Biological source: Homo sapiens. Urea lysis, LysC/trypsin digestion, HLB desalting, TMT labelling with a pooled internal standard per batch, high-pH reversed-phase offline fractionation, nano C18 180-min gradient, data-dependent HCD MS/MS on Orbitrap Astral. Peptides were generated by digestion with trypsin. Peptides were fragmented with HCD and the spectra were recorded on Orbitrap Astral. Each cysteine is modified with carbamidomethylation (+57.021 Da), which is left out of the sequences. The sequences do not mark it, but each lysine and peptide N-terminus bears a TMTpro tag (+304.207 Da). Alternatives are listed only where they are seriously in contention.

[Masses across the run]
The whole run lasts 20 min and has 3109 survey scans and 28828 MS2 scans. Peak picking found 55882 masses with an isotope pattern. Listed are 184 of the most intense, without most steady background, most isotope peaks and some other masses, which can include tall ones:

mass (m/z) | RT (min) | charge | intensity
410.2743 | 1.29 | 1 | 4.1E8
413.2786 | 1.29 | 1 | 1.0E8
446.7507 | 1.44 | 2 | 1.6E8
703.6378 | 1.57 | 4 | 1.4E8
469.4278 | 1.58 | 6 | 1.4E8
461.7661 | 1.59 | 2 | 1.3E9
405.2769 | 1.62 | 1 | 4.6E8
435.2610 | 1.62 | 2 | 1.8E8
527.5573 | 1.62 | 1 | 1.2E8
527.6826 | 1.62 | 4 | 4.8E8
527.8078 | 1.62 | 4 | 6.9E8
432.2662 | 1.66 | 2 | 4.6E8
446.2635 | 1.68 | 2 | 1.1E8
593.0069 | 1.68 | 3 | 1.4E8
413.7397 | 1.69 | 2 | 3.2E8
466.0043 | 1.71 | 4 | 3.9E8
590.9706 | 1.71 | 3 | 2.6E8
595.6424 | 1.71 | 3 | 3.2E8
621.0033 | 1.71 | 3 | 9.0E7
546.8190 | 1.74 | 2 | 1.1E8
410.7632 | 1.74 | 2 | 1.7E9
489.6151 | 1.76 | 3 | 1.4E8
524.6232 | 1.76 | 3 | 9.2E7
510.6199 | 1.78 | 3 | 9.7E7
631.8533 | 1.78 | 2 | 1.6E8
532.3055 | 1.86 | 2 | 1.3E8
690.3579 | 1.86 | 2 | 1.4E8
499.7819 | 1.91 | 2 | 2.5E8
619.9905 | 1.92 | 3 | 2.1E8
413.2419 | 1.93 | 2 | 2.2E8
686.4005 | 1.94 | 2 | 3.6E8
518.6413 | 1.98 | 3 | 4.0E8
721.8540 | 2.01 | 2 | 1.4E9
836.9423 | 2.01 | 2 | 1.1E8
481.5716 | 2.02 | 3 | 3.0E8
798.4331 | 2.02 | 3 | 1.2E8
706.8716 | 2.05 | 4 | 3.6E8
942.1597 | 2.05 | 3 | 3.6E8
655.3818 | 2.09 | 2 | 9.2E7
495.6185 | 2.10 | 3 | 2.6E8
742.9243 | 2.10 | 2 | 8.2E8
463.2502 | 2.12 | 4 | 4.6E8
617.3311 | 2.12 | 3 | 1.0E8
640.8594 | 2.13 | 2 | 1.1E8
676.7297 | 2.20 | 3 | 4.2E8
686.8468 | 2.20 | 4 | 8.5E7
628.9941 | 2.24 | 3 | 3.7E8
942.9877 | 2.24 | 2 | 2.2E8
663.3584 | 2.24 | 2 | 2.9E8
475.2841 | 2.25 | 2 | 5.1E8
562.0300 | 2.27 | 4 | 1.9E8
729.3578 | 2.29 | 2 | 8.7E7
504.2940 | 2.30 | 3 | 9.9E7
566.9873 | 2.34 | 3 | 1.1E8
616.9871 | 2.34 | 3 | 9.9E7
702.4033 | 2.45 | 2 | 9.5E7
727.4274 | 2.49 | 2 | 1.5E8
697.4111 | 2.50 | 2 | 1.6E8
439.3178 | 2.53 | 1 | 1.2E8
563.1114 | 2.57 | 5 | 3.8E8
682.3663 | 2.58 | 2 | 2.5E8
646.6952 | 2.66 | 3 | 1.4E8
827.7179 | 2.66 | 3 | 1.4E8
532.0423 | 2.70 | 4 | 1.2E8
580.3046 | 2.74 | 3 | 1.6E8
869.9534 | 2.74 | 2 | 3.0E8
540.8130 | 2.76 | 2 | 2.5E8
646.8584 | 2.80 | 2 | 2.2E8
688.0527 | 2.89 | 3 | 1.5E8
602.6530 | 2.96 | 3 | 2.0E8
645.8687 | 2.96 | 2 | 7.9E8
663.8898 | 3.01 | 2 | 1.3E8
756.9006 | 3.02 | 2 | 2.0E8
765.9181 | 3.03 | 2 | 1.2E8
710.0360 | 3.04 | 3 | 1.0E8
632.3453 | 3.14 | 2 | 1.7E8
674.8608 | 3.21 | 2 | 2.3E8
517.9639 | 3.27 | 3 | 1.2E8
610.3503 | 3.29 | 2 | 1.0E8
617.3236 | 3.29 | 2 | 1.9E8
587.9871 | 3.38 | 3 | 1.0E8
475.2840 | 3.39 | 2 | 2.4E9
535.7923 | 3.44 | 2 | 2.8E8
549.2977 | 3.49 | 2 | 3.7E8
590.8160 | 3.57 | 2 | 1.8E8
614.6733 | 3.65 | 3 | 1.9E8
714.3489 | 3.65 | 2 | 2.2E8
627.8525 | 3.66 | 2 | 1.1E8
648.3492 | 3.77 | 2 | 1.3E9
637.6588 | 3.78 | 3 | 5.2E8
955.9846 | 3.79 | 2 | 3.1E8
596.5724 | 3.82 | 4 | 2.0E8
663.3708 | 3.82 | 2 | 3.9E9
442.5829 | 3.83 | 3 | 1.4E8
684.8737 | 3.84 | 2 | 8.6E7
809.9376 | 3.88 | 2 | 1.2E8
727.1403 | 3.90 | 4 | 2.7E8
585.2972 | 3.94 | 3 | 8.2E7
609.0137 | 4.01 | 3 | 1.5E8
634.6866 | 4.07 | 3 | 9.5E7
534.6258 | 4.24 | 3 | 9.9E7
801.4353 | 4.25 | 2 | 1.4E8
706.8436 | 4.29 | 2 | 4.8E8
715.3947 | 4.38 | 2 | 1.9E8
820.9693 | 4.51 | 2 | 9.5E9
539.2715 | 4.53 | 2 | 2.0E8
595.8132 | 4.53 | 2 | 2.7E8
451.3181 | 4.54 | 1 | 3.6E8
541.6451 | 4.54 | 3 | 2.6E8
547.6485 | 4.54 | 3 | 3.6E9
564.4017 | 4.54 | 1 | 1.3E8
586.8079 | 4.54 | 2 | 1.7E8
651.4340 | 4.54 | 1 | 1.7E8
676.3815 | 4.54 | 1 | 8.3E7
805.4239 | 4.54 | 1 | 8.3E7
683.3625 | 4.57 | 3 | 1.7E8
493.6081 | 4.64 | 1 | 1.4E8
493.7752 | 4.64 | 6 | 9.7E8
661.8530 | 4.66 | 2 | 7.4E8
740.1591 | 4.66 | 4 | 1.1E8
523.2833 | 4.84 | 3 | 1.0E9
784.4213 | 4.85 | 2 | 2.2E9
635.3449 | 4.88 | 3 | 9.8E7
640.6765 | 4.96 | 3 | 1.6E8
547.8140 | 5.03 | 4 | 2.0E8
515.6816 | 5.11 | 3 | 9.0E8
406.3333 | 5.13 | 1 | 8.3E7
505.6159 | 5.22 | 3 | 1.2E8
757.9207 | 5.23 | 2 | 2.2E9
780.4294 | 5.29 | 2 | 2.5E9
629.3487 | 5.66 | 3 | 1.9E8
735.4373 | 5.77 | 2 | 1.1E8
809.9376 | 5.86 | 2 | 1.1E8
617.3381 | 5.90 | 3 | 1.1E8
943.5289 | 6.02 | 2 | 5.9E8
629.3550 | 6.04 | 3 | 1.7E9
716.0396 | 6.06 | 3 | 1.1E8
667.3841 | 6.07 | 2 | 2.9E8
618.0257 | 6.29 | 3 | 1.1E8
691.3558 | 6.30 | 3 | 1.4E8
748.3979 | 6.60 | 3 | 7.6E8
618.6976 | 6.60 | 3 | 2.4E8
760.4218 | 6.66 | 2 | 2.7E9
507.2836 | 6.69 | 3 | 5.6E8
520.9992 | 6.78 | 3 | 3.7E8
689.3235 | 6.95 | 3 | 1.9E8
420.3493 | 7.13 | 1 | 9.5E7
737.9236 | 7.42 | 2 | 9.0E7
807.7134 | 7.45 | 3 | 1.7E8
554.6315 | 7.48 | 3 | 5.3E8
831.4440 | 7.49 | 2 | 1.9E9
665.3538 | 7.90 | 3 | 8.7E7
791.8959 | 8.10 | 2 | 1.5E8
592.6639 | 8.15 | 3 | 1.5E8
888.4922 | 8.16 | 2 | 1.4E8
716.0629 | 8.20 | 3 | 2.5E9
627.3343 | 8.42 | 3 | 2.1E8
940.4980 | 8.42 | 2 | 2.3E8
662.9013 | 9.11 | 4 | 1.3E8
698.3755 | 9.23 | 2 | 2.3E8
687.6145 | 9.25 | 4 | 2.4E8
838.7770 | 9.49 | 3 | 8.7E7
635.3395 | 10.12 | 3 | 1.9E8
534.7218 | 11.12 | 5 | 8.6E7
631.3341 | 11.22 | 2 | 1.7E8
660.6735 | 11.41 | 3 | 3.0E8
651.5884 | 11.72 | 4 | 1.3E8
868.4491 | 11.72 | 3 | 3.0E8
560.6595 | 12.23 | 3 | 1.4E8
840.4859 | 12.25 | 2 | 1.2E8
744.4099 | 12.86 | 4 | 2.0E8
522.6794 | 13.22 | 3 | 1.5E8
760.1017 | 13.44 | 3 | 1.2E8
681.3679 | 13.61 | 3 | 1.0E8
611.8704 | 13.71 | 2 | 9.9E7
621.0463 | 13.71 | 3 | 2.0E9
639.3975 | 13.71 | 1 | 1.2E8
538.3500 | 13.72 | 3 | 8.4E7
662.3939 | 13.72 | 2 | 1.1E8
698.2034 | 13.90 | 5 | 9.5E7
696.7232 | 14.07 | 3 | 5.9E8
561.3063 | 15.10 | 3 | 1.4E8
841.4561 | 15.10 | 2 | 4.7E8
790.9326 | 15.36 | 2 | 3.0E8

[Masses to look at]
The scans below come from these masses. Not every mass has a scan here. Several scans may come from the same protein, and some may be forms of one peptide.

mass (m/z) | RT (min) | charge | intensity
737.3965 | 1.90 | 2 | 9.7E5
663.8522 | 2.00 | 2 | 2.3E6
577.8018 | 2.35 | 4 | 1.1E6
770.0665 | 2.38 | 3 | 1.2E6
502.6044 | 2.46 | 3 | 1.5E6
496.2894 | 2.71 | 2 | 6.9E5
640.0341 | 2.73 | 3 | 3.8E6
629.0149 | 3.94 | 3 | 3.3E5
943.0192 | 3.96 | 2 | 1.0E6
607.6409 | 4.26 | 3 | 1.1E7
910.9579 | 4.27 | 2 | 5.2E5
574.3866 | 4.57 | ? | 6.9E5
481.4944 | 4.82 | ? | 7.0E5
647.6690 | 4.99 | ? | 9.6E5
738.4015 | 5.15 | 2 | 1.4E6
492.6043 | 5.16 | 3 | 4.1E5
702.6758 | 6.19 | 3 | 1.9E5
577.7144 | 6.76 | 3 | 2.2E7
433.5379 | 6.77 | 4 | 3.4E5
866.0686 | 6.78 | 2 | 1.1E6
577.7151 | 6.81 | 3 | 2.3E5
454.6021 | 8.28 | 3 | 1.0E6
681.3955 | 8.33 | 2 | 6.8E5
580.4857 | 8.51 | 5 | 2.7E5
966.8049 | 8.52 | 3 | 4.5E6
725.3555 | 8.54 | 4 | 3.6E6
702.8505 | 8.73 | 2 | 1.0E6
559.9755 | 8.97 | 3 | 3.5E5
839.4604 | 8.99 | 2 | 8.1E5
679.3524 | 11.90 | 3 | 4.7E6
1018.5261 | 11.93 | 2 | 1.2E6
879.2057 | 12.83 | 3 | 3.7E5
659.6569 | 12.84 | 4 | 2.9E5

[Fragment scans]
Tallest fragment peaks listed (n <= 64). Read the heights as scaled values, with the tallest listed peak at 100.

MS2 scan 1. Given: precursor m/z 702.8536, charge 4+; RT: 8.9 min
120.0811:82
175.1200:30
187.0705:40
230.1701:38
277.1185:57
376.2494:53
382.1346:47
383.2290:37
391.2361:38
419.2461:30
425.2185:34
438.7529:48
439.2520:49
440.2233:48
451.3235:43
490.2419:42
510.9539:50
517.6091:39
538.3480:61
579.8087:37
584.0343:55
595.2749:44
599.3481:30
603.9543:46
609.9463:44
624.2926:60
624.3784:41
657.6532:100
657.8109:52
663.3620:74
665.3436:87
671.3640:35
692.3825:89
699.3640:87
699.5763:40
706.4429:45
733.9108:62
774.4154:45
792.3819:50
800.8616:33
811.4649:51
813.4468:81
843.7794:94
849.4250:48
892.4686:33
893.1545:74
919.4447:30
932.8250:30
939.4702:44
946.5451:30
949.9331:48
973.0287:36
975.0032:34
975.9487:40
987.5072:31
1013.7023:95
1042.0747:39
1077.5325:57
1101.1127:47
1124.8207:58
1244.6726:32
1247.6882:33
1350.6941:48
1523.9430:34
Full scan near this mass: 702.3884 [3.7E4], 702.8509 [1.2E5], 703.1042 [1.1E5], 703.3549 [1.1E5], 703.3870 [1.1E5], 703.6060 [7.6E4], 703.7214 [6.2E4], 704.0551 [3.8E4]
Assignment: ATGEADVEFVTHEDAVAAMSK with a sodium ion in place of a proton (+21.982 Da); the site is not settled
Probability: 40%
Other candidates: none in contention
From: Heterogeneous nuclear ribonucleoprotein H3 (HNRNPH3, P31942), if the peptide is right
Fragment matches: 451.3235 (y1), 538.3480 (y2), 811.4649 (y5), 376.2494 (b1), 663.3620 (b4), 849.4250 (b6), 792.3819 (b12^2+), 949.9331 (b15^2+), 120.0811 (Imm-F)

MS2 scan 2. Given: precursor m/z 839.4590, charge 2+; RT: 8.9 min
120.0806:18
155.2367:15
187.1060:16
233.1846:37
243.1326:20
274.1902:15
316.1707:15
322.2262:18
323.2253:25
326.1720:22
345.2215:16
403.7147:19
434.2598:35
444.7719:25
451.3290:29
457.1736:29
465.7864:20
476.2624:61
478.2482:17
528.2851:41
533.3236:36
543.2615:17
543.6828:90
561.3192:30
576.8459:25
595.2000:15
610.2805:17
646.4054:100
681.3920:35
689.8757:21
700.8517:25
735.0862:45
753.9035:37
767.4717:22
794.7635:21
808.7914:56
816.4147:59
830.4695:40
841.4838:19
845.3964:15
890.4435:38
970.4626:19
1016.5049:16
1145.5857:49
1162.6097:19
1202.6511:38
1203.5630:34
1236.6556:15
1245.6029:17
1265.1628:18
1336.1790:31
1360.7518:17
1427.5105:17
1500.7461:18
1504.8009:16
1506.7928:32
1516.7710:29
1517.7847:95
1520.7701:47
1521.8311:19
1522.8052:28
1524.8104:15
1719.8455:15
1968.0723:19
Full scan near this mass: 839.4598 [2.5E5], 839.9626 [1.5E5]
Assignment: EVLLEAQDMAVR
Probability: 99%
Other candidates: none in contention
From: Large ribosomal subunit protein uL22m (MRPL22, Q9NWU5)
Fragment matches: 274.1902 (y2), 345.2215 (y3), 476.2624 (y4), 1145.5857 (y10), 434.2598 (b1), 533.3236 (b2), 646.4054 (b3), 1202.6511 (b8)

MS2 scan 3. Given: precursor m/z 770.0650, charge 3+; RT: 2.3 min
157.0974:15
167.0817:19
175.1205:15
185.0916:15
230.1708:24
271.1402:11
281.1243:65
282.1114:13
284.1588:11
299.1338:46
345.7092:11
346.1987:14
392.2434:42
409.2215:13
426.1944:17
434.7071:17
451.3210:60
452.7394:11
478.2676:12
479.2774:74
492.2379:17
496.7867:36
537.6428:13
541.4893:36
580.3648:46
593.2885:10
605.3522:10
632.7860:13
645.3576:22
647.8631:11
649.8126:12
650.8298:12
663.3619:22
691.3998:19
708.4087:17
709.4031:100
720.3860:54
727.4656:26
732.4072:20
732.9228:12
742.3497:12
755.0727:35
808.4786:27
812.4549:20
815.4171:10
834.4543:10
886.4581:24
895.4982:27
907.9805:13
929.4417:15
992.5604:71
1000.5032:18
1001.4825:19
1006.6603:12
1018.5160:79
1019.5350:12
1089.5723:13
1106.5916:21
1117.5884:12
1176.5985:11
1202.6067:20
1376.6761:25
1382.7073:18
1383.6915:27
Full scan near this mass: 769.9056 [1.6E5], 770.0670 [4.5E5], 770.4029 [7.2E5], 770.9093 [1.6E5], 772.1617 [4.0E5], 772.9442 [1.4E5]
Assignment: SSPSGPSNPSNPSVEEK
Probability: 99%
Other candidates: none in contention
From: BRI3-binding protein (BRI3BP, Q8WY22)
Fragment matches: 451.3210 (y1), 580.3648 (y2), 709.4031 (y3), 808.4786 (y4), 895.4982 (y5), 992.5604 (y6), 496.7867 (y6^2+), 1106.5916 (y7), 392.2434 (b1), 479.2774 (b2), 663.3619 (b4), 720.3860 (b5), 1018.5160 (b8), 1202.6067 (b10), 691.3998 (y3-18), 346.1987 (y3-18^2+), 1089.5723 (y7-17), 1176.5985 (y8-17), 645.3576 (b4-18), 886.4581 (b7-18), 1000.5032 (b8-18), 1001.4825 (b8-17), 157.0974 (int SP-28), 167.0817 (int SP-18), 185.0916 (int SP), 281.1243 (int PSN-18), 284.1588 (int PSV), 299.1338 (int PSN)

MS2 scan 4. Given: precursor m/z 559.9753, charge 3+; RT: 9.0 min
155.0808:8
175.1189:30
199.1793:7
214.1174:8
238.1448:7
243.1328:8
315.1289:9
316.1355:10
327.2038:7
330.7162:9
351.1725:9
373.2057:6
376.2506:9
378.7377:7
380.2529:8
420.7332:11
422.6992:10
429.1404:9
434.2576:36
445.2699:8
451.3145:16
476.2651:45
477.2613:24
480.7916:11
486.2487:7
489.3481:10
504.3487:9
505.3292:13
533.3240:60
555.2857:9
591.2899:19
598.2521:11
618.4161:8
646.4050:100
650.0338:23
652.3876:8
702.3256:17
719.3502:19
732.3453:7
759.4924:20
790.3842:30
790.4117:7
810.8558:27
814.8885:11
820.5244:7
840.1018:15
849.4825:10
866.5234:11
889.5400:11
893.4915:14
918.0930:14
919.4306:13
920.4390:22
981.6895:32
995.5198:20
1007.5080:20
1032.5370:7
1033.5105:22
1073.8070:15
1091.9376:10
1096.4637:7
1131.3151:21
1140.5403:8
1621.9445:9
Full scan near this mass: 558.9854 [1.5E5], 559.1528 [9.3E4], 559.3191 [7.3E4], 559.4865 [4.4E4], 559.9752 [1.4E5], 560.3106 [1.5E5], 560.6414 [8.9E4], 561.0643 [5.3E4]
The same neutral mass as scan 2, at another charge and at about the same time. Recurring here: scan 2's b1, b2, b3 and y4.
Assignment: EVLLEAQDMAVR
Probability: 99%
Other candidates: none in contention
From: Large ribosomal subunit protein uL22m (MRPL22, Q9NWU5)
Fragment matches: 175.1189 (y1), 476.2651 (y4), 591.2899 (y5), 719.3502 (y6), 790.3842 (y7), 919.4306 (y8), 434.2576 (b1), 533.3240 (b2), 646.4050 (b3), 759.4924 (b4), 702.3256 (y6-17), 351.1725 (y6-18^2+), 505.3292 (a2), 618.4161 (a3), 243.1328 (int LE), 315.1289 (int AQD)

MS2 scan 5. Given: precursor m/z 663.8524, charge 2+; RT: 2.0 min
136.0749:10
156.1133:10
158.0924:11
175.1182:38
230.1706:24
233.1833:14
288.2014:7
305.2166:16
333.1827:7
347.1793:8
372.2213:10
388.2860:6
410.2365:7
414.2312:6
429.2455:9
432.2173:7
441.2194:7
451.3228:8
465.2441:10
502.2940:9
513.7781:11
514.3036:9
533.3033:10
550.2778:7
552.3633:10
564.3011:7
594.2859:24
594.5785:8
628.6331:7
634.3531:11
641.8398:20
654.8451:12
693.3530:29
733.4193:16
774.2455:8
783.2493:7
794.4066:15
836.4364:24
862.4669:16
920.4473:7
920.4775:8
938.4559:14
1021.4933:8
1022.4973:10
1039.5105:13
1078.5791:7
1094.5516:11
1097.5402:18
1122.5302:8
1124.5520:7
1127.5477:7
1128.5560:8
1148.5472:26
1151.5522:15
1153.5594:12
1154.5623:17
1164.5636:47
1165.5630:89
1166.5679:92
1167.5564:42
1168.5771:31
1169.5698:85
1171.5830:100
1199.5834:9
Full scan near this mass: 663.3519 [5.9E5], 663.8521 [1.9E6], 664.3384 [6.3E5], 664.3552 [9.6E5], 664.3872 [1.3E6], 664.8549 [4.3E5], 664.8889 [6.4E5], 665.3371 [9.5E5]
Assignment: CEVTSGTLR
Probability: 99%
Other candidates: none in contention
From: von Willebrand factor A domain-containing protein 8 (VWA8, A3KMH1)
Fragment matches: 175.1182 (y1), 288.2014 (y2), 533.3033 (y5), 634.3531 (y6), 733.4193 (y7), 862.4669 (y8), 465.2441 (b1), 594.2859 (b2), 693.3530 (b3), 794.4066 (b4), 938.4559 (b6), 1039.5105 (b7), 158.0924 (y1-17), 372.2213 (y3-17), 429.2455 (y4-17), 920.4473 (b6-18), 1021.4933 (b7-18), 654.8451 (precursor-18^2+), 305.2166 (tag ion), 1022.4973 (b7-18 13C)

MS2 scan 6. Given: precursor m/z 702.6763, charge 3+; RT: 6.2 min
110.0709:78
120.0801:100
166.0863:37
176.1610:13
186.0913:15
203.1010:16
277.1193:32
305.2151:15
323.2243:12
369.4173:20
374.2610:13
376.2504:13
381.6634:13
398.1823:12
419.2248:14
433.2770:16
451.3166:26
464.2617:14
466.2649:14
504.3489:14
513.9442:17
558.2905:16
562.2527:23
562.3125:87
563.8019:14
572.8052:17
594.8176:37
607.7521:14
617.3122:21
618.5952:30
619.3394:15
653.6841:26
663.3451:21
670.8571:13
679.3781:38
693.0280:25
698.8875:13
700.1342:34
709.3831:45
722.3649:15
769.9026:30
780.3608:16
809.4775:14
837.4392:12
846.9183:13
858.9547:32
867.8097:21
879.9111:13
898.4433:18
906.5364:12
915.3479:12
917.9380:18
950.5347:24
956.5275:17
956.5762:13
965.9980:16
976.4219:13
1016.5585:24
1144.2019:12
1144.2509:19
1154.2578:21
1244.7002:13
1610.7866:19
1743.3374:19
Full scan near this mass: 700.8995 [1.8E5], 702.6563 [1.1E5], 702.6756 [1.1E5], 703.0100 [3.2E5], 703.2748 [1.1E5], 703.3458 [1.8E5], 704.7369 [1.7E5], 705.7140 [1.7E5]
Assignment: AADFQLHTHVNDGTEF
Probability: 99%
Other candidates: none in contention
From: Non-selective voltage-gated ion channel VDAC3 (VDAC3, Q9Y277)
Fragment matches: 166.0863 (y1), 376.2504 (b1), 562.3125 (b3), 709.3831 (b4), 837.4392 (b5), 950.5347 (b6), 594.8176 (b8^2+), 663.3451 (b9^2+), 769.9026 (b11^2+), 277.1193 (y2-18), 846.9183 (b13-18^2+), 110.0709 (Imm-H), 120.0801 (Imm-F), 305.2151 (tag ion)

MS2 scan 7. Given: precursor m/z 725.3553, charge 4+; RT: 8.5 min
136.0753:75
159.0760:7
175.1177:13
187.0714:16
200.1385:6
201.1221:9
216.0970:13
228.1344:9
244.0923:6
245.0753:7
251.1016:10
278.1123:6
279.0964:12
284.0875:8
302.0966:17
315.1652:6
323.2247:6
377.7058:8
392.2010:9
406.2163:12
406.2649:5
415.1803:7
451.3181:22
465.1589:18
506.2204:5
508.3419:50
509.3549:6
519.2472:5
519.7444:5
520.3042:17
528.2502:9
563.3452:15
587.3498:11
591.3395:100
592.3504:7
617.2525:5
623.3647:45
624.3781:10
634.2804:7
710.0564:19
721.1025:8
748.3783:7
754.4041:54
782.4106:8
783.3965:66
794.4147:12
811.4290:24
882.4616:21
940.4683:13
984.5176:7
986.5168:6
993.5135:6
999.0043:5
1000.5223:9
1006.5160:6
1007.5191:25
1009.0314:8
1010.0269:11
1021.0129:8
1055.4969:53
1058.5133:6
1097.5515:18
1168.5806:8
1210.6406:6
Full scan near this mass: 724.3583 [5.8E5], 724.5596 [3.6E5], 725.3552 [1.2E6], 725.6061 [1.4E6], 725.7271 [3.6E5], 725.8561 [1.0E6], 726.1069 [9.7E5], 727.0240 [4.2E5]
Assignment: TGGAYGEDLGADYNLSQVCDGK
Probability: 99%
Other candidates: none in contention
From: Fatty acid synthase (FASN, P49327)
Fragment matches: 451.3181 (y1), 508.3419 (y2), 623.3647 (y3), 783.3965 (y4), 392.2010 (y4^2+), 882.4616 (y5), 1097.5515 (y7), 1210.6406 (y8), 406.2649 (b1), 520.3042 (b3), 591.3395 (b4), 754.4041 (b5), 811.4290 (b6), 940.4683 (b7), 1055.4969 (b8), 1168.5806 (b9), 993.5135 (y6-17), 563.3452 (a4), 721.1025 (precursor-17^4+), 159.0760 (int GE-28), 187.0714 (int GE), 200.1385 (int NL-28), 201.1221 (int LS), 216.0970 (int SQ), 228.1344 (int NL), 244.0923 (int GAD), 245.0753 (int ED), 251.1016 (int DY-28), 278.1123 (int YN), 279.0964 (int DY), 284.0875 (int GED-18), 302.0966 (int GED), 315.1652 (int NLS), 415.1803 (int GEDL), 465.1589 (int YGED), 506.2204 (int DYNL), 136.0753 (Imm-Y)

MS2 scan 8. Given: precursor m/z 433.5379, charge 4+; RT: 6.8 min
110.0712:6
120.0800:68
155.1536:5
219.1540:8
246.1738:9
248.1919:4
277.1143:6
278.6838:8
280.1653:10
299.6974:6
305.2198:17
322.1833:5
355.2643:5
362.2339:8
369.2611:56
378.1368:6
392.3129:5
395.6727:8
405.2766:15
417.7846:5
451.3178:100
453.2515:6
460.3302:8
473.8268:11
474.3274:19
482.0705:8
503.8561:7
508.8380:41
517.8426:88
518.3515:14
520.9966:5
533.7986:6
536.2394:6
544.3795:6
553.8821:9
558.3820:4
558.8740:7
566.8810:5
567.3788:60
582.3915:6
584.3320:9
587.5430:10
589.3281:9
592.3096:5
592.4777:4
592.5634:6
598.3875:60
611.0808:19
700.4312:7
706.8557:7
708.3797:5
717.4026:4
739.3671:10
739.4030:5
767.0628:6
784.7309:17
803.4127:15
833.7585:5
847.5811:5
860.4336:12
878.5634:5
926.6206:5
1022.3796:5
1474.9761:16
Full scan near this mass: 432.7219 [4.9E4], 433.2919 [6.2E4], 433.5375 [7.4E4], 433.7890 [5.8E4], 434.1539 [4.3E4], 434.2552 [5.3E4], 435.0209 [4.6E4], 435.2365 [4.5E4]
Assignment: KPLSVFK
Probability: 99%
Other candidates: none in contention
From: Motile sperm domain-containing protein 2 (MOSPD2, Q8NHP6)
Fragment matches: 451.3178 (y1), 598.3875 (y2), 299.6974 (y2^2+), 369.2611 (b1^2+), 417.7846 (b2^2+), 474.3274 (b3^2+), 517.8426 (b4^2+), 567.3788 (b5^2+), 508.8380 (b4-18^2+), 558.3820 (b5-18^2+), 558.8740 (b5-17^2+), 120.0800 (Imm-F)

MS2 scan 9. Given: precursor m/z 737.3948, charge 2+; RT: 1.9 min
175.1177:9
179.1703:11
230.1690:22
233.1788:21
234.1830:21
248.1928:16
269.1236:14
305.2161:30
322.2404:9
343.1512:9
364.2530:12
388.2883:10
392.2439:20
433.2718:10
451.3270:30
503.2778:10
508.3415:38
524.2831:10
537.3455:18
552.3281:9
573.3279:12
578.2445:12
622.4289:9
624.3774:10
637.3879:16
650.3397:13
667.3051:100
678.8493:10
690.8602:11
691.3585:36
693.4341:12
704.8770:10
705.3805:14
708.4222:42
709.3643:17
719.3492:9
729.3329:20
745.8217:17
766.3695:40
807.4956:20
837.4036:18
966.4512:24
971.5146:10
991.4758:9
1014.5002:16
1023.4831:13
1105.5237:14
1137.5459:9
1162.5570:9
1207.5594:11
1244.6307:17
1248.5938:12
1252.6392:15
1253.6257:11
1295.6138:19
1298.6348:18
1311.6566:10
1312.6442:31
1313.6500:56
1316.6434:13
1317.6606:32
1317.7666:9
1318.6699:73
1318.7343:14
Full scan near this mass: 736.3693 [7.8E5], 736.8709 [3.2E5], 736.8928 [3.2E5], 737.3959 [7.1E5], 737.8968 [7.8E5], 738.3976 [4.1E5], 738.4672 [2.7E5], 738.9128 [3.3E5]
Assignment: SCDVAEGK
Probability: 99%
Other candidates: none in contention
From: Glycogen debranching enzyme (AGL, P35573)
Fragment matches: 451.3270 (y1), 508.3415 (y2), 637.3879 (y3), 708.4222 (y4), 807.4956 (y5), 392.2439 (b1), 667.3051 (b3), 766.3695 (b4), 837.4036 (b5), 966.4512 (b6), 1023.4831 (b7), 364.2530 (a1), 524.2831 (a2), 305.2161 (tag ion)

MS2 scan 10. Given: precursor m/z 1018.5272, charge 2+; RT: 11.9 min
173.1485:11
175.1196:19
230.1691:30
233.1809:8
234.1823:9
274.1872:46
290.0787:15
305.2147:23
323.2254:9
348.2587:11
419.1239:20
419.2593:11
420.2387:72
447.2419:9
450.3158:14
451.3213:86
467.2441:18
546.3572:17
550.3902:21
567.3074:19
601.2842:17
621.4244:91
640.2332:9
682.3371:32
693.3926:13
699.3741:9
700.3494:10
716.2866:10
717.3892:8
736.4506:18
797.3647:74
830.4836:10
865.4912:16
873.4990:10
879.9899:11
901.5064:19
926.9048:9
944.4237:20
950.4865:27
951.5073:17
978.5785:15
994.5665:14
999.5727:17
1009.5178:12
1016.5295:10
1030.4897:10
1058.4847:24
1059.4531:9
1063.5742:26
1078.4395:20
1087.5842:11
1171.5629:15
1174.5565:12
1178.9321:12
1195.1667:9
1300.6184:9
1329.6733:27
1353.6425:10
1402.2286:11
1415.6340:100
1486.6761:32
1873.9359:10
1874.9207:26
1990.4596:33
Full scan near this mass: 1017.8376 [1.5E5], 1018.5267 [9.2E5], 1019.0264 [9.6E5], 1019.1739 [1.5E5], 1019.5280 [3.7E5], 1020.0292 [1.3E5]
Assignment: DFDDFNLEDAVK
Probability: 99%
Other candidates: none in contention
From: CD99 antigen-like protein 2 (CD99L2, Q8TCZ2)
Fragment matches: 451.3213 (y1), 550.3902 (y2), 621.4244 (y3), 736.4506 (y4), 865.4912 (y5), 978.5785 (y6), 420.2387 (b1), 567.3074 (b2), 682.3371 (b3), 797.3647 (b4), 944.4237 (b5), 1058.4847 (b6), 1171.5629 (b7), 1300.6184 (b8), 1415.6340 (b9), 1486.6761 (b10), 1009.5178 (precursor-18^2+), 305.2147 (tag ion)

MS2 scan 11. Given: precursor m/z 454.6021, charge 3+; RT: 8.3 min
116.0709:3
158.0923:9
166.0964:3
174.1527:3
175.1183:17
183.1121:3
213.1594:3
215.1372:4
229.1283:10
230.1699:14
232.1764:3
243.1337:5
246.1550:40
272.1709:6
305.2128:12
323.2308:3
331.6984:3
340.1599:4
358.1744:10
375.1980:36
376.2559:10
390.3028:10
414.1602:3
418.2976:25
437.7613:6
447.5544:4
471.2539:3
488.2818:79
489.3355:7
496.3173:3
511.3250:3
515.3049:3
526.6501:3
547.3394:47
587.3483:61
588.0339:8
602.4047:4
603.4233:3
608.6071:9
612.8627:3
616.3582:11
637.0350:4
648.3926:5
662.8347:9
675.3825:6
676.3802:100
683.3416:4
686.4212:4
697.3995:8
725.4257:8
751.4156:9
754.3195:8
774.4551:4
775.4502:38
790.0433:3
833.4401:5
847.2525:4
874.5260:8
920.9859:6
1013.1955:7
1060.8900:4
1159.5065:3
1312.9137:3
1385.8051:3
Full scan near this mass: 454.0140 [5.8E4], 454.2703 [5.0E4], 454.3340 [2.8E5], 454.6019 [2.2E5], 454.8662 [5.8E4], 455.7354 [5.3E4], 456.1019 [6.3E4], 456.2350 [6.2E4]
Assignment: IEEVVLEAR
Probability: 99%
Other candidates: none in contention
From: Glycogen debranching enzyme (AGL, P35573)
Fragment matches: 175.1183 (y1), 246.1550 (y2), 375.1980 (y3), 488.2818 (y4), 587.3483 (y5), 686.4212 (y6), 418.2976 (b1), 547.3394 (b2), 676.3802 (b3), 775.4502 (b4), 874.5260 (b5), 158.0923 (y1-17), 229.1283 (y2-17), 358.1744 (y3-17), 471.2539 (y4-17), 390.3028 (a1), 648.3926 (a3), 213.1594 (int VL), 215.1372 (int LE-28), 243.1337 (int LE), 305.2128 (tag ion)

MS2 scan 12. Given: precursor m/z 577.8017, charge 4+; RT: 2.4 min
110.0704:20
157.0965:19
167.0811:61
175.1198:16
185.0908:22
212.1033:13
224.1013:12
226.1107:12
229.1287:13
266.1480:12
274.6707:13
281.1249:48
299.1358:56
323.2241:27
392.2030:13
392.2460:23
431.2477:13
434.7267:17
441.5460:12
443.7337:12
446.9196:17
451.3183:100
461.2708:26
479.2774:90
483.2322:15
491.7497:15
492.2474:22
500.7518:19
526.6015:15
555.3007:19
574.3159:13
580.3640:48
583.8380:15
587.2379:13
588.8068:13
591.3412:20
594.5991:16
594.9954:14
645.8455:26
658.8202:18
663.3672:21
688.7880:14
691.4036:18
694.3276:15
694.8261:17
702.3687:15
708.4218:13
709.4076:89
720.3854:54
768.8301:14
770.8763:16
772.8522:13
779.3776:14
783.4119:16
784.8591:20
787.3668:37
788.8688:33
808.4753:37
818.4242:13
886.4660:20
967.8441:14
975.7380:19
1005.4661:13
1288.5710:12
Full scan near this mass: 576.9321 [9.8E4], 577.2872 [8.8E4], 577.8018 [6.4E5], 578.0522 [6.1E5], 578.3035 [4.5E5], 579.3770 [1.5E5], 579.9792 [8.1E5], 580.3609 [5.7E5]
Same neutral mass as scan 3, in a different charge state and at about the same time. Recurring here: that scan's b1, b2, b4, b5, y1, y2, y3 and y4.
Assignment: SSPSGPSNPSNPSVEEK
Probability: 99%
Other candidates: none in contention
From: BRI3-binding protein (BRI3BP, Q8WY22)
Fragment matches: 451.3183 (y1), 580.3640 (y2), 709.4076 (y3), 808.4753 (y4), 645.8455 (y9^2+), 392.2460 (b1), 479.2774 (b2), 663.3672 (b4), 720.3854 (b5), 691.4036 (y3-18), 588.8068 (y8-17^2+), 461.2708 (b2-18), 702.3687 (b5-18), 886.4660 (b7-18), 281.1249 (int PSN-18), 299.1358 (int PSN)

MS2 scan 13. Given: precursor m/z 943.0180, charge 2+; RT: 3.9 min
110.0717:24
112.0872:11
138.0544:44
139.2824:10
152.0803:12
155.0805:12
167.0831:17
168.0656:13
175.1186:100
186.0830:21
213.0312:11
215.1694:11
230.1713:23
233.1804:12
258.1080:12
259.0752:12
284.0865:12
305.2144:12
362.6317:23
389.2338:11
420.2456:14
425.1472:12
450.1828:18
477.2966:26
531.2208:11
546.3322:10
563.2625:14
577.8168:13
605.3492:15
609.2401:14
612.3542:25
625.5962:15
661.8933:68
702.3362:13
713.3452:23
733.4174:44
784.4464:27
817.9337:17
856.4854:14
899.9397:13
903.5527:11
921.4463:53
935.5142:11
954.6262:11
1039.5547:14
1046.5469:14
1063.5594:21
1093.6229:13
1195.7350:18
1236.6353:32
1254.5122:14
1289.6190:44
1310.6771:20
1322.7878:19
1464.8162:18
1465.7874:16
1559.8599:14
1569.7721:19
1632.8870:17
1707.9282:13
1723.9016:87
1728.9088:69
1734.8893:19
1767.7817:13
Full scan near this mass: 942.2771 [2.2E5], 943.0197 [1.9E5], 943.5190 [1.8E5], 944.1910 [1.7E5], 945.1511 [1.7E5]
Assignment: DKEEIVICDR
Probability: 95%
Other candidates: none in contention
From: Ubiquilin-4 (UBQLN4, Q9NRR5)
Fragment matches: 175.1186 (y1), 450.1828 (y3), 563.2625 (y4), 1465.7874 (y9), 733.4174 (y9^2+), 420.2456 (b1), 612.3542 (b5^2+), 1322.7878 (b6), 661.8933 (b6^2+), 1093.6229 (b4-17), 112.0872 (Imm-R-17), 305.2144 (tag ion)

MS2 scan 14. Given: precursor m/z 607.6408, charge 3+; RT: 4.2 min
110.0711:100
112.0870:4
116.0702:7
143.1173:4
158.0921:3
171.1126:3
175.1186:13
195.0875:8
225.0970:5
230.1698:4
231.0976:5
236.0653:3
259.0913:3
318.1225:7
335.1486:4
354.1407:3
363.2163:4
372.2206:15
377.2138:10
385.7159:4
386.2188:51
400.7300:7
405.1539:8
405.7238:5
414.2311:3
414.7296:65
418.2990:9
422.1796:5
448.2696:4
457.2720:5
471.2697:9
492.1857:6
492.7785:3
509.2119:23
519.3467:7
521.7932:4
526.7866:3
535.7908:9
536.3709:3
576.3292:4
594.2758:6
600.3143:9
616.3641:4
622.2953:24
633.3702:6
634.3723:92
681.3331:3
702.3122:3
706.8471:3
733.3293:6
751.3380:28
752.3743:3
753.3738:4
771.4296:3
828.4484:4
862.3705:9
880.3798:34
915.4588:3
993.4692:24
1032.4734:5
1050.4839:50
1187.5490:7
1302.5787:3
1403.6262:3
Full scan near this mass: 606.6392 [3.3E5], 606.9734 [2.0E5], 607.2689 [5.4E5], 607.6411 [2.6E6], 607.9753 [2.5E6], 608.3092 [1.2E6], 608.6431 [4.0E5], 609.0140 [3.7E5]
Assignment: LTDHGLEEISSCR
Probability: 99%
Other candidates: none in contention
From: STAM-binding protein (STAMBP, O95630)
Fragment matches: 175.1186 (y1), 335.1486 (y2), 422.1796 (y3), 509.2119 (y4), 622.2953 (y5), 751.3380 (y6), 880.3798 (y7), 993.4692 (y8), 1050.4839 (y9), 1187.5490 (y10), 594.2758 (y10^2+), 1302.5787 (y11), 1403.6262 (y12), 702.3122 (y12^2+), 418.2990 (b1), 519.3467 (b2), 634.3723 (b3), 771.4296 (b4), 386.2188 (b4^2+), 828.4484 (b5), 414.7296 (b5^2+), 471.2697 (b6^2+), 535.7908 (b7^2+), 600.3143 (b8^2+), 158.0921 (y1-17), 318.1225 (y2-17), 405.1539 (y3-17), 492.1857 (y4-17), 733.3293 (y6-18), 862.3705 (y7-18), 1032.4734 (y9-18), 616.3641 (b3-18), 377.2138 (b4-18^2+), 405.7238 (b5-18^2+), 526.7866 (b7-18^2+), 143.1173 (int GL-28), 171.1126 (int GL), 195.0875 (int HG), 231.0976 (int EE-28), 259.0913 (int EE), 354.1407 (int TDH), 110.0711 (Imm-H), 112.0870 (Imm-R-17)

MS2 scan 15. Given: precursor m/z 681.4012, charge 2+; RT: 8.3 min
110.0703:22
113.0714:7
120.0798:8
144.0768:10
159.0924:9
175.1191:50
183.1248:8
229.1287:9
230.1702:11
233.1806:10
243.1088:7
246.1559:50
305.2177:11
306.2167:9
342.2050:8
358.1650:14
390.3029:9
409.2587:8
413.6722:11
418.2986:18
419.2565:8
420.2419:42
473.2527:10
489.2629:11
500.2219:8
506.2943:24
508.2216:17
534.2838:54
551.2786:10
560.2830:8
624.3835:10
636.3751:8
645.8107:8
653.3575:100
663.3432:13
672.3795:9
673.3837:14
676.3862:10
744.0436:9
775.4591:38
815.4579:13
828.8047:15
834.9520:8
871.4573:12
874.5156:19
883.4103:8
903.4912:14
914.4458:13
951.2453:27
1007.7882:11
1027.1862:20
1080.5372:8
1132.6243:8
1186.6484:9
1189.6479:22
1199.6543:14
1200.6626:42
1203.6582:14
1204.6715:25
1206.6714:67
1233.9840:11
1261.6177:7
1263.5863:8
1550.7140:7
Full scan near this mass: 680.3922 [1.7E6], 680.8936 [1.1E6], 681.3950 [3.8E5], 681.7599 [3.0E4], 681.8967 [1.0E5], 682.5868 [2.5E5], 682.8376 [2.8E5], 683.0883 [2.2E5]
Same neutral mass as scan 11, at another charge and at about the same time. The peaks in common include scan 11's b1, b3, b4, b5, y1 and y2.
Assignment: IEEVVLEAR
Probability: 99%
Other candidates: none in contention
From: Glycogen debranching enzyme (AGL, P35573)
Fragment matches: 175.1191 (y1), 246.1559 (y2), 815.4579 (y7), 418.2986 (b1), 676.3862 (b3), 775.4591 (b4), 874.5156 (b5), 229.1287 (y2-17), 358.1650 (y3-17), 390.3029 (a1), 342.2050 (int VLE)

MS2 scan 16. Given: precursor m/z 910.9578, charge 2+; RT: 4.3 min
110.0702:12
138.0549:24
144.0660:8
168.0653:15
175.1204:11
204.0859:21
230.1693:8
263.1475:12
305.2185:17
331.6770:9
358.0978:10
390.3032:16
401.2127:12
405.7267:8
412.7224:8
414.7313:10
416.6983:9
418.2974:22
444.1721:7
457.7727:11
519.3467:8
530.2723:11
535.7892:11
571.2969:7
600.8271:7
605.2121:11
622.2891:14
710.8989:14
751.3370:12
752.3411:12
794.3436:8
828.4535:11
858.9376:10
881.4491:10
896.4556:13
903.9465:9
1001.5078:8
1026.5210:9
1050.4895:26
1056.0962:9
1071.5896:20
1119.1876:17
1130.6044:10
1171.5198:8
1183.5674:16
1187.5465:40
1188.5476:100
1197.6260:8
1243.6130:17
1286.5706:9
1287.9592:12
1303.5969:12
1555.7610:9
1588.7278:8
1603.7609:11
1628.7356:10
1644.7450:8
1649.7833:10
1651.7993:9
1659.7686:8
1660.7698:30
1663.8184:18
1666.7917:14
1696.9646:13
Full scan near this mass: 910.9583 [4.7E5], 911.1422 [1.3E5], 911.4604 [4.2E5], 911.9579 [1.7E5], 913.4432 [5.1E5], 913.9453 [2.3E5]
The same neutral mass as scan 14, at another charge and at about the same time. Recurring here: scan 14's b2, b5, b7^2+, y1, y5, y6, y9 and y10.
Assignment: LTDHGLEEISSCR
Probability: 99%
Other candidates: none in contention
From: STAM-binding protein (STAMBP, O95630)
Fragment matches: 175.1204 (y1), 622.2891 (y5), 751.3370 (y6), 1050.4895 (y9), 1187.5465 (y10), 418.2974 (b1), 519.3467 (b2), 828.4535 (b5), 535.7892 (b7^2+), 390.3032 (a1), 110.0702 (Imm-H)

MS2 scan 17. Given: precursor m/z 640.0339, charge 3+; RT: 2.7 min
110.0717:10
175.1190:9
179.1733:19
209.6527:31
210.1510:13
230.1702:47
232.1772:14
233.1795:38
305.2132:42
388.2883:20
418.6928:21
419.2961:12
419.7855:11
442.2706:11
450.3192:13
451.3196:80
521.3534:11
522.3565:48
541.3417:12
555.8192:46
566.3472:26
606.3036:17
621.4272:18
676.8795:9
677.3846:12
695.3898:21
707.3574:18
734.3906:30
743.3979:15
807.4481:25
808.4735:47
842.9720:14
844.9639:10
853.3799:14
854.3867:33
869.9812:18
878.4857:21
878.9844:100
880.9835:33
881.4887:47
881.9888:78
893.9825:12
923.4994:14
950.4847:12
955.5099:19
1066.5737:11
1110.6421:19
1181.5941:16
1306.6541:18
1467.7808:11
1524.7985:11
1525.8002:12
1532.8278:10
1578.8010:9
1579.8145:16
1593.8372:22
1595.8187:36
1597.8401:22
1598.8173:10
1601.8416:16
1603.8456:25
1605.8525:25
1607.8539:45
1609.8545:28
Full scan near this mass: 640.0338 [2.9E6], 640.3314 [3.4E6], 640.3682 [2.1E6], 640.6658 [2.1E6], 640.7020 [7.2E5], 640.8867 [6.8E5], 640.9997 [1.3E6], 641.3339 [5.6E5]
Assignment: KEEDLEDK
Probability: 99%
Other candidates: none in contention
From: Heat shock protein 105 kDa (HSPH1, Q92598)
Fragment matches: 451.3196 (y1), 566.3472 (y2), 695.3898 (y3), 808.4735 (y4), 923.4994 (y5), 1181.5941 (y7), 555.8192 (b4^2+), 676.8795 (b6^2+), 1467.7808 (b7), 734.3906 (b7^2+), 677.3846 (y3-18), 305.2132 (tag ion)

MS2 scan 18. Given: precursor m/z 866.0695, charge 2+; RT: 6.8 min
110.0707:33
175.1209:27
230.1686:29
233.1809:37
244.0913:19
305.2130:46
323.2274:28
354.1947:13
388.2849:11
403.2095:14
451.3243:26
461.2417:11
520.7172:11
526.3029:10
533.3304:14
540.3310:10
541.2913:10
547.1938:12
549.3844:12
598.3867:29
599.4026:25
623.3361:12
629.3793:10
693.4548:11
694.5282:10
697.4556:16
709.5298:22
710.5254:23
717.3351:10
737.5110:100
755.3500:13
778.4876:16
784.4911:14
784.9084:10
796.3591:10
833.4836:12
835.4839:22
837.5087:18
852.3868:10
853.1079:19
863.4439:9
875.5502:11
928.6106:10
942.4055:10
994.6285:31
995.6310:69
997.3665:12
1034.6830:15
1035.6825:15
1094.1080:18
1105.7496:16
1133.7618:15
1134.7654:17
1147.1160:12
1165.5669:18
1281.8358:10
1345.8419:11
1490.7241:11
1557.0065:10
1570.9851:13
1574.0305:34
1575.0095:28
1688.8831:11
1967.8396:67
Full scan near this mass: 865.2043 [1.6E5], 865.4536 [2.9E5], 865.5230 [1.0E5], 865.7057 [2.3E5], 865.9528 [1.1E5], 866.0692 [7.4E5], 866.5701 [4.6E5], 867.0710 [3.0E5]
Assignment: KPLSVFK
Probability: 98%
Other candidates: none in contention
From: Motile sperm domain-containing protein 2 (MOSPD2, Q8NHP6)
Fragment matches: 451.3243 (y1), 598.3867 (y2), 697.4556 (y3), 784.4911 (y4), 994.6285 (y6), 737.5110 (b1), 1034.6830 (b4), 1133.7618 (b5), 709.5298 (a1), 305.2130 (tag ion), 1035.6825 (b4 13C), 1134.7654 (b5 13C)

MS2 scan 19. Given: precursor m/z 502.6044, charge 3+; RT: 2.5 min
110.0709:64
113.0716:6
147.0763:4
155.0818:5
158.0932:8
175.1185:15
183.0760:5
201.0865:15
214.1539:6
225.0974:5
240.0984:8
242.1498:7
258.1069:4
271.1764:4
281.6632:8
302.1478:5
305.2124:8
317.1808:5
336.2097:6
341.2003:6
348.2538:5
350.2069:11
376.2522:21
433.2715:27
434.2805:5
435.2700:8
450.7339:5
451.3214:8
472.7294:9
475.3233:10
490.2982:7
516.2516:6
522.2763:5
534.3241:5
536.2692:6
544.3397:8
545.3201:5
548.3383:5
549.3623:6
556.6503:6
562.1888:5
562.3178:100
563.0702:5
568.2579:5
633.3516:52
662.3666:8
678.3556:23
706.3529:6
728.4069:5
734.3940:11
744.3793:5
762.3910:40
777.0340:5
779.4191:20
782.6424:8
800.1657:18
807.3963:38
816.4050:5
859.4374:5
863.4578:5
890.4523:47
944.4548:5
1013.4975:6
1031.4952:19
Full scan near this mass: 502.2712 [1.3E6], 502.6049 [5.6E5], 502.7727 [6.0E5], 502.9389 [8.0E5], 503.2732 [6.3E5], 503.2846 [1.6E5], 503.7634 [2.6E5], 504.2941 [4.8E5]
Assignment: AVSHEDQFLR
Probability: 99%
Other candidates: none in contention
From: Disintegrin and metalloproteinase domain-containing protein 10 (ADAM10, O14672)
Fragment matches: 175.1185 (y1), 435.2700 (y3), 678.3556 (y5), 807.3963 (y6), 944.4548 (y7), 472.7294 (y7^2+), 1031.4952 (y8), 516.2516 (y8^2+), 376.2522 (b1), 475.3233 (b2), 350.2069 (b4^2+), 536.2692 (b7^2+), 158.0932 (y1-17), 271.1764 (y2-17), 545.3201 (y4-18), 1013.4975 (y8-18), 544.3397 (b3-18), 341.2003 (b4-18^2+), 348.2538 (a1), 110.0709 (Imm-H), 305.2124 (tag ion)

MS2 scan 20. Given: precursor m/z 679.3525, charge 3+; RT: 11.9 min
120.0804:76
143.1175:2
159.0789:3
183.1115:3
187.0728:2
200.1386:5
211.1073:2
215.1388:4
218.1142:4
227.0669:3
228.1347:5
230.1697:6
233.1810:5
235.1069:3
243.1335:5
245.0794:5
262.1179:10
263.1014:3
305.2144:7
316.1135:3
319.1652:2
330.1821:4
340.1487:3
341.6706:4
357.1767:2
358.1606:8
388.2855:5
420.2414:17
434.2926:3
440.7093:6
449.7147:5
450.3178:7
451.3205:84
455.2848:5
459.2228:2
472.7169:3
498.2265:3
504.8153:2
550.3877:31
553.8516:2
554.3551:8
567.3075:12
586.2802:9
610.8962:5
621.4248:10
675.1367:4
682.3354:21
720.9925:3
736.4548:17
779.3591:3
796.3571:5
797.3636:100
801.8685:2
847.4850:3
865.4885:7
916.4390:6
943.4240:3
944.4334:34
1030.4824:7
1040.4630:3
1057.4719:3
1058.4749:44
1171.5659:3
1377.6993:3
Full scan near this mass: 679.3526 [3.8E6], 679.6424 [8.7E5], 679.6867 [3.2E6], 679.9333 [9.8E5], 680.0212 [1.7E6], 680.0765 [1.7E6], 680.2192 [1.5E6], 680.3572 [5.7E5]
Same neutral mass as scan 10, in a different charge state and at about the same time. The peaks in common include that scan's b5, b6, b7, y1, y2, y3, y4 and y5.
Assignment: DFDDFNLEDAVK
Probability: 99%
Other candidates: none in contention
From: CD99 antigen-like protein 2 (CD99L2, Q8TCZ2)
Fragment matches: 451.3205 (y1), 550.3877 (y2), 621.4248 (y3), 736.4548 (y4), 865.4885 (y5), 420.2414 (b1), 567.3075 (b2), 682.3354 (b3), 797.3636 (b4), 944.4334 (b5), 1058.4749 (b6), 1171.5659 (b7), 434.2926 (y1-17), 847.4850 (y5-18), 779.3591 (b4-18), 1040.4630 (b6-18), 916.4390 (a5), 1030.4824 (a6), 187.0728 (int DA), 200.1386 (int NL-28), 215.1388 (int LE-28), 228.1347 (int NL), 235.1069 (int FD-28), 243.1335 (int LE), 262.1179 (int FN), 263.1014 (int FD), 316.1135 (int EDA), 340.1487 (int LED-18), 357.1767 (int NLE), 358.1606 (int LED), 120.0804 (Imm-F), 305.2144 (tag ion)

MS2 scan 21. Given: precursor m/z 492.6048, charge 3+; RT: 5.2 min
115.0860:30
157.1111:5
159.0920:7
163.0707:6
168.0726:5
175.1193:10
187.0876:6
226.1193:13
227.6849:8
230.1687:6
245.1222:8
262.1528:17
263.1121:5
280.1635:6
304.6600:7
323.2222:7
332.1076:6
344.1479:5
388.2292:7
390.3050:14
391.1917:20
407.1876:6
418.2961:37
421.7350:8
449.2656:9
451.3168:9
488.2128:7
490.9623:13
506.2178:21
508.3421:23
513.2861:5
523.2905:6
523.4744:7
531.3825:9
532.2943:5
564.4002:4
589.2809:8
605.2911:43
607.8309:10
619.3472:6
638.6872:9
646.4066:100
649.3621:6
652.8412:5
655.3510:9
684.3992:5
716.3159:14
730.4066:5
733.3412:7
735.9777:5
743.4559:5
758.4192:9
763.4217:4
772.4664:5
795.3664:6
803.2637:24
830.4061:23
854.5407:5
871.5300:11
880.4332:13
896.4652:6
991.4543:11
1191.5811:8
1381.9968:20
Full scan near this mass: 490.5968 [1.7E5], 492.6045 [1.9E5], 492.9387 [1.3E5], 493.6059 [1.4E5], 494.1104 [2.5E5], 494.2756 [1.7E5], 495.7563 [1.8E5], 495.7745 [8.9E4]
Assignment: LIDPQVDESR
Probability: 99%
Other candidates: none in contention
From: E3 ubiquitin-protein ligase RNF213 (RNF213, Q63HN8)
Fragment matches: 175.1193 (y1), 262.1528 (y2), 391.1917 (y3), 506.2178 (y4), 605.2911 (y5), 733.3412 (y6), 830.4061 (y7), 418.2961 (b1), 531.3825 (b2), 646.4066 (b3), 743.4559 (b4), 871.5300 (b5), 245.1222 (y2-17), 488.2128 (y4-18), 716.3159 (y6-17), 407.1876 (y7-17^2+), 390.3050 (a1), 226.1193 (int PQ), 332.1076 (int DES)

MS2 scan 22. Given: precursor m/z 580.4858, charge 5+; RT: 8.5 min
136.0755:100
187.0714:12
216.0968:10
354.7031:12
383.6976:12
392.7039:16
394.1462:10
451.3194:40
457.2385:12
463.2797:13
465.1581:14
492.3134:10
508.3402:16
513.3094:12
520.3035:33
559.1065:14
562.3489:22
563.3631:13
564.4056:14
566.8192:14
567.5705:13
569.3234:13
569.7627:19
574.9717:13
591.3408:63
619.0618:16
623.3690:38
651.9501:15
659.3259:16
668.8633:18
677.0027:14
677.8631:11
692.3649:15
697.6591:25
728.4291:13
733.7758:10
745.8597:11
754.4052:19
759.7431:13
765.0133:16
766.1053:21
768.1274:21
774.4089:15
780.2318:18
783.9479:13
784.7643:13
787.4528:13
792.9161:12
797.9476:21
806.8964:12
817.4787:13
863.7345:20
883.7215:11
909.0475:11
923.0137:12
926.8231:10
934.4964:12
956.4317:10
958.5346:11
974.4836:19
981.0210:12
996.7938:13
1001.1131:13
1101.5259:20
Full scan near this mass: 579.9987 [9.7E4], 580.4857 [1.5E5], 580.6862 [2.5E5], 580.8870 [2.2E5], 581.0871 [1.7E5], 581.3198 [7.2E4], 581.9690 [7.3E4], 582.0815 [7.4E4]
The same neutral mass as scan 7, at another charge and at about the same time. Shared peaks include that scan's b3, b4, b5, y1, y2 and y3.
Assignment: TGGAYGEDLGADYNLSQVCDGK
Probability: 90%
Other candidates: none in contention
From: Fatty acid synthase (FASN, P49327)
Fragment matches: 451.3194 (y1), 508.3402 (y2), 623.3690 (y3), 463.2797 (b2), 520.3035 (b3), 591.3408 (b4), 754.4052 (b5), 492.3134 (a3), 465.1581 (int YGED), 136.0755 (Imm-Y)

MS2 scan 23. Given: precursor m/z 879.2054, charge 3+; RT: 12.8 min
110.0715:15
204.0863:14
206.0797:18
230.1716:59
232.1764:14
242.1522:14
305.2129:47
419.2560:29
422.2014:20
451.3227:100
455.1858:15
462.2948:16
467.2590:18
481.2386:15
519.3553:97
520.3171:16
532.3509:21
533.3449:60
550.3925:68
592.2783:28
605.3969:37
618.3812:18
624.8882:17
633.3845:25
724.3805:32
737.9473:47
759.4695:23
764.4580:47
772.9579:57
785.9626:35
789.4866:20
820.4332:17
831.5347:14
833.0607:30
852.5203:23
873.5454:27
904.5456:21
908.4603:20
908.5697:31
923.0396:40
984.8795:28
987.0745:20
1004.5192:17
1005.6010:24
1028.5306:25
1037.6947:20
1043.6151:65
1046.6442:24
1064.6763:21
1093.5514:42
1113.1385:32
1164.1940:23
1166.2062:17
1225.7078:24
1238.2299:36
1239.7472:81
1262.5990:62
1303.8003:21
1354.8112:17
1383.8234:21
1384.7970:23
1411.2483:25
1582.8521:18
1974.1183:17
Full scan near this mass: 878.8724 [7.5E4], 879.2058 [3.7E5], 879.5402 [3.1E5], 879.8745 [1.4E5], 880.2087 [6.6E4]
Assignment: NTLKPSPQAWLQLVK
Probability: 99%
Other candidates: none in contention
From: E3 ubiquitin-protein ligase RNF213 (RNF213, Q63HN8)
Fragment matches: 451.3227 (y1), 550.3925 (y2), 785.9626 (y11^2+), 419.2560 (b1), 633.3845 (b3), 533.3449 (b4^2+), 737.9473 (b8^2+), 923.0396 (b11^2+), 987.0745 (b12^2+), 1043.6151 (b13^2+), 764.4580 (b9-18^2+), 605.3969 (a3), 873.5454 (precursor-17^3+), 481.2386 (int PSPQA), 724.3805 (int PQAWLQ), 305.2129 (tag ion)

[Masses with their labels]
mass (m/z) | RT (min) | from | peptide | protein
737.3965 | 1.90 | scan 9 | SCDVAEGK | AGL
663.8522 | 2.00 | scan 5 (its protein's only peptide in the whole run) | CEVTSGTLR | VWA8 (rests on one peptide)
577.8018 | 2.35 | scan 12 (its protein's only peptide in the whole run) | SSPSGPSNPSNPSVEEK | BRI3BP (rests on one peptide)
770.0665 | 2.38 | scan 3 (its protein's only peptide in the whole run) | SSPSGPSNPSNPSVEEK | BRI3BP (rests on one peptide)
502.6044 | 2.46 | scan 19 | AVSHEDQFLR | ADAM10
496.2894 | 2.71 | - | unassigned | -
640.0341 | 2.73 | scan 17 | KEEDLEDK | HSPH1
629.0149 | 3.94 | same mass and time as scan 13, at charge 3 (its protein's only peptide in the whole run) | DKEEIVICDR | UBQLN4 (rests on one peptide)
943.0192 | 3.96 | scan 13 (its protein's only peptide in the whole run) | DKEEIVICDR | UBQLN4 (rests on one peptide)
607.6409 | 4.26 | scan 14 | LTDHGLEEISSCR | STAMBP
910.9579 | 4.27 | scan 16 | LTDHGLEEISSCR | STAMBP
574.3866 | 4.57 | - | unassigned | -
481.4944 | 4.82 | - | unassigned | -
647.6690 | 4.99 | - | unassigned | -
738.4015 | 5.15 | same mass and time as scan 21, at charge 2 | LIDPQVDESR | RNF213
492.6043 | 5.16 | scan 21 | LIDPQVDESR | RNF213
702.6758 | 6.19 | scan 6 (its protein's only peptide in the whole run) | AADFQLHTHVNDGTEF | VDAC3 (rests on one peptide)
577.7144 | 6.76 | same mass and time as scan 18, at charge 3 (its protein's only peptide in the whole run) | KPLSVFK | MOSPD2 (rests on one peptide)
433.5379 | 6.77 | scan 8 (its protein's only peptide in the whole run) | KPLSVFK | MOSPD2 (rests on one peptide)
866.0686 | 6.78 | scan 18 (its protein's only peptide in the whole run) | KPLSVFK | MOSPD2 (rests on one peptide)
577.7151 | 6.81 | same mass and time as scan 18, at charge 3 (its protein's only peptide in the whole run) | KPLSVFK | MOSPD2 (rests on one peptide)
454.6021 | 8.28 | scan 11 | IEEVVLEAR | AGL
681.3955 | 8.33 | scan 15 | IEEVVLEAR | AGL
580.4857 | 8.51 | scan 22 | TGGAYGEDLGADYNLSQVCDGK | FASN
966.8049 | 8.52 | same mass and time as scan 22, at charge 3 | TGGAYGEDLGADYNLSQVCDGK | FASN
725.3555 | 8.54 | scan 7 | TGGAYGEDLGADYNLSQVCDGK | FASN
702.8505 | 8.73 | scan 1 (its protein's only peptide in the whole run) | ATGEADVEFVTHEDAVAAMSK with a sodium ion in place of a proton (+21.982 Da); the site is not settled (only a guess) | HNRNPH3, if the peptide is right (rests on one peptide)
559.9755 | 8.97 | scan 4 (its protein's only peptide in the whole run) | EVLLEAQDMAVR | MRPL22 (rests on one peptide)
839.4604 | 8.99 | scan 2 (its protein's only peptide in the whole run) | EVLLEAQDMAVR | MRPL22 (rests on one peptide)
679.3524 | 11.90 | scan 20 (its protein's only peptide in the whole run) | DFDDFNLEDAVK | CD99L2 (rests on one peptide)
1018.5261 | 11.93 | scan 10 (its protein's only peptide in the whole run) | DFDDFNLEDAVK | CD99L2 (rests on one peptide)
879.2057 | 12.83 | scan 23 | NTLKPSPQAWLQLVK | RNF213
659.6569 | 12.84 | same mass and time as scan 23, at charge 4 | NTLKPSPQAWLQLVK | RNF213

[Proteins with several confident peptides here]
- Scans 9, 11 and 15: 2 peptides of Glycogen debranching enzyme (AGL, P35573). These scans cover residues 258-265 and 772-780 of its 1532 residues.
- Scans 21 and 23: 2 peptides of E3 ubiquitin-protein ligase RNF213 (RNF213, Q63HN8). These scans cover residues 2025-2034 and 3873-3887 of its 5207 residues.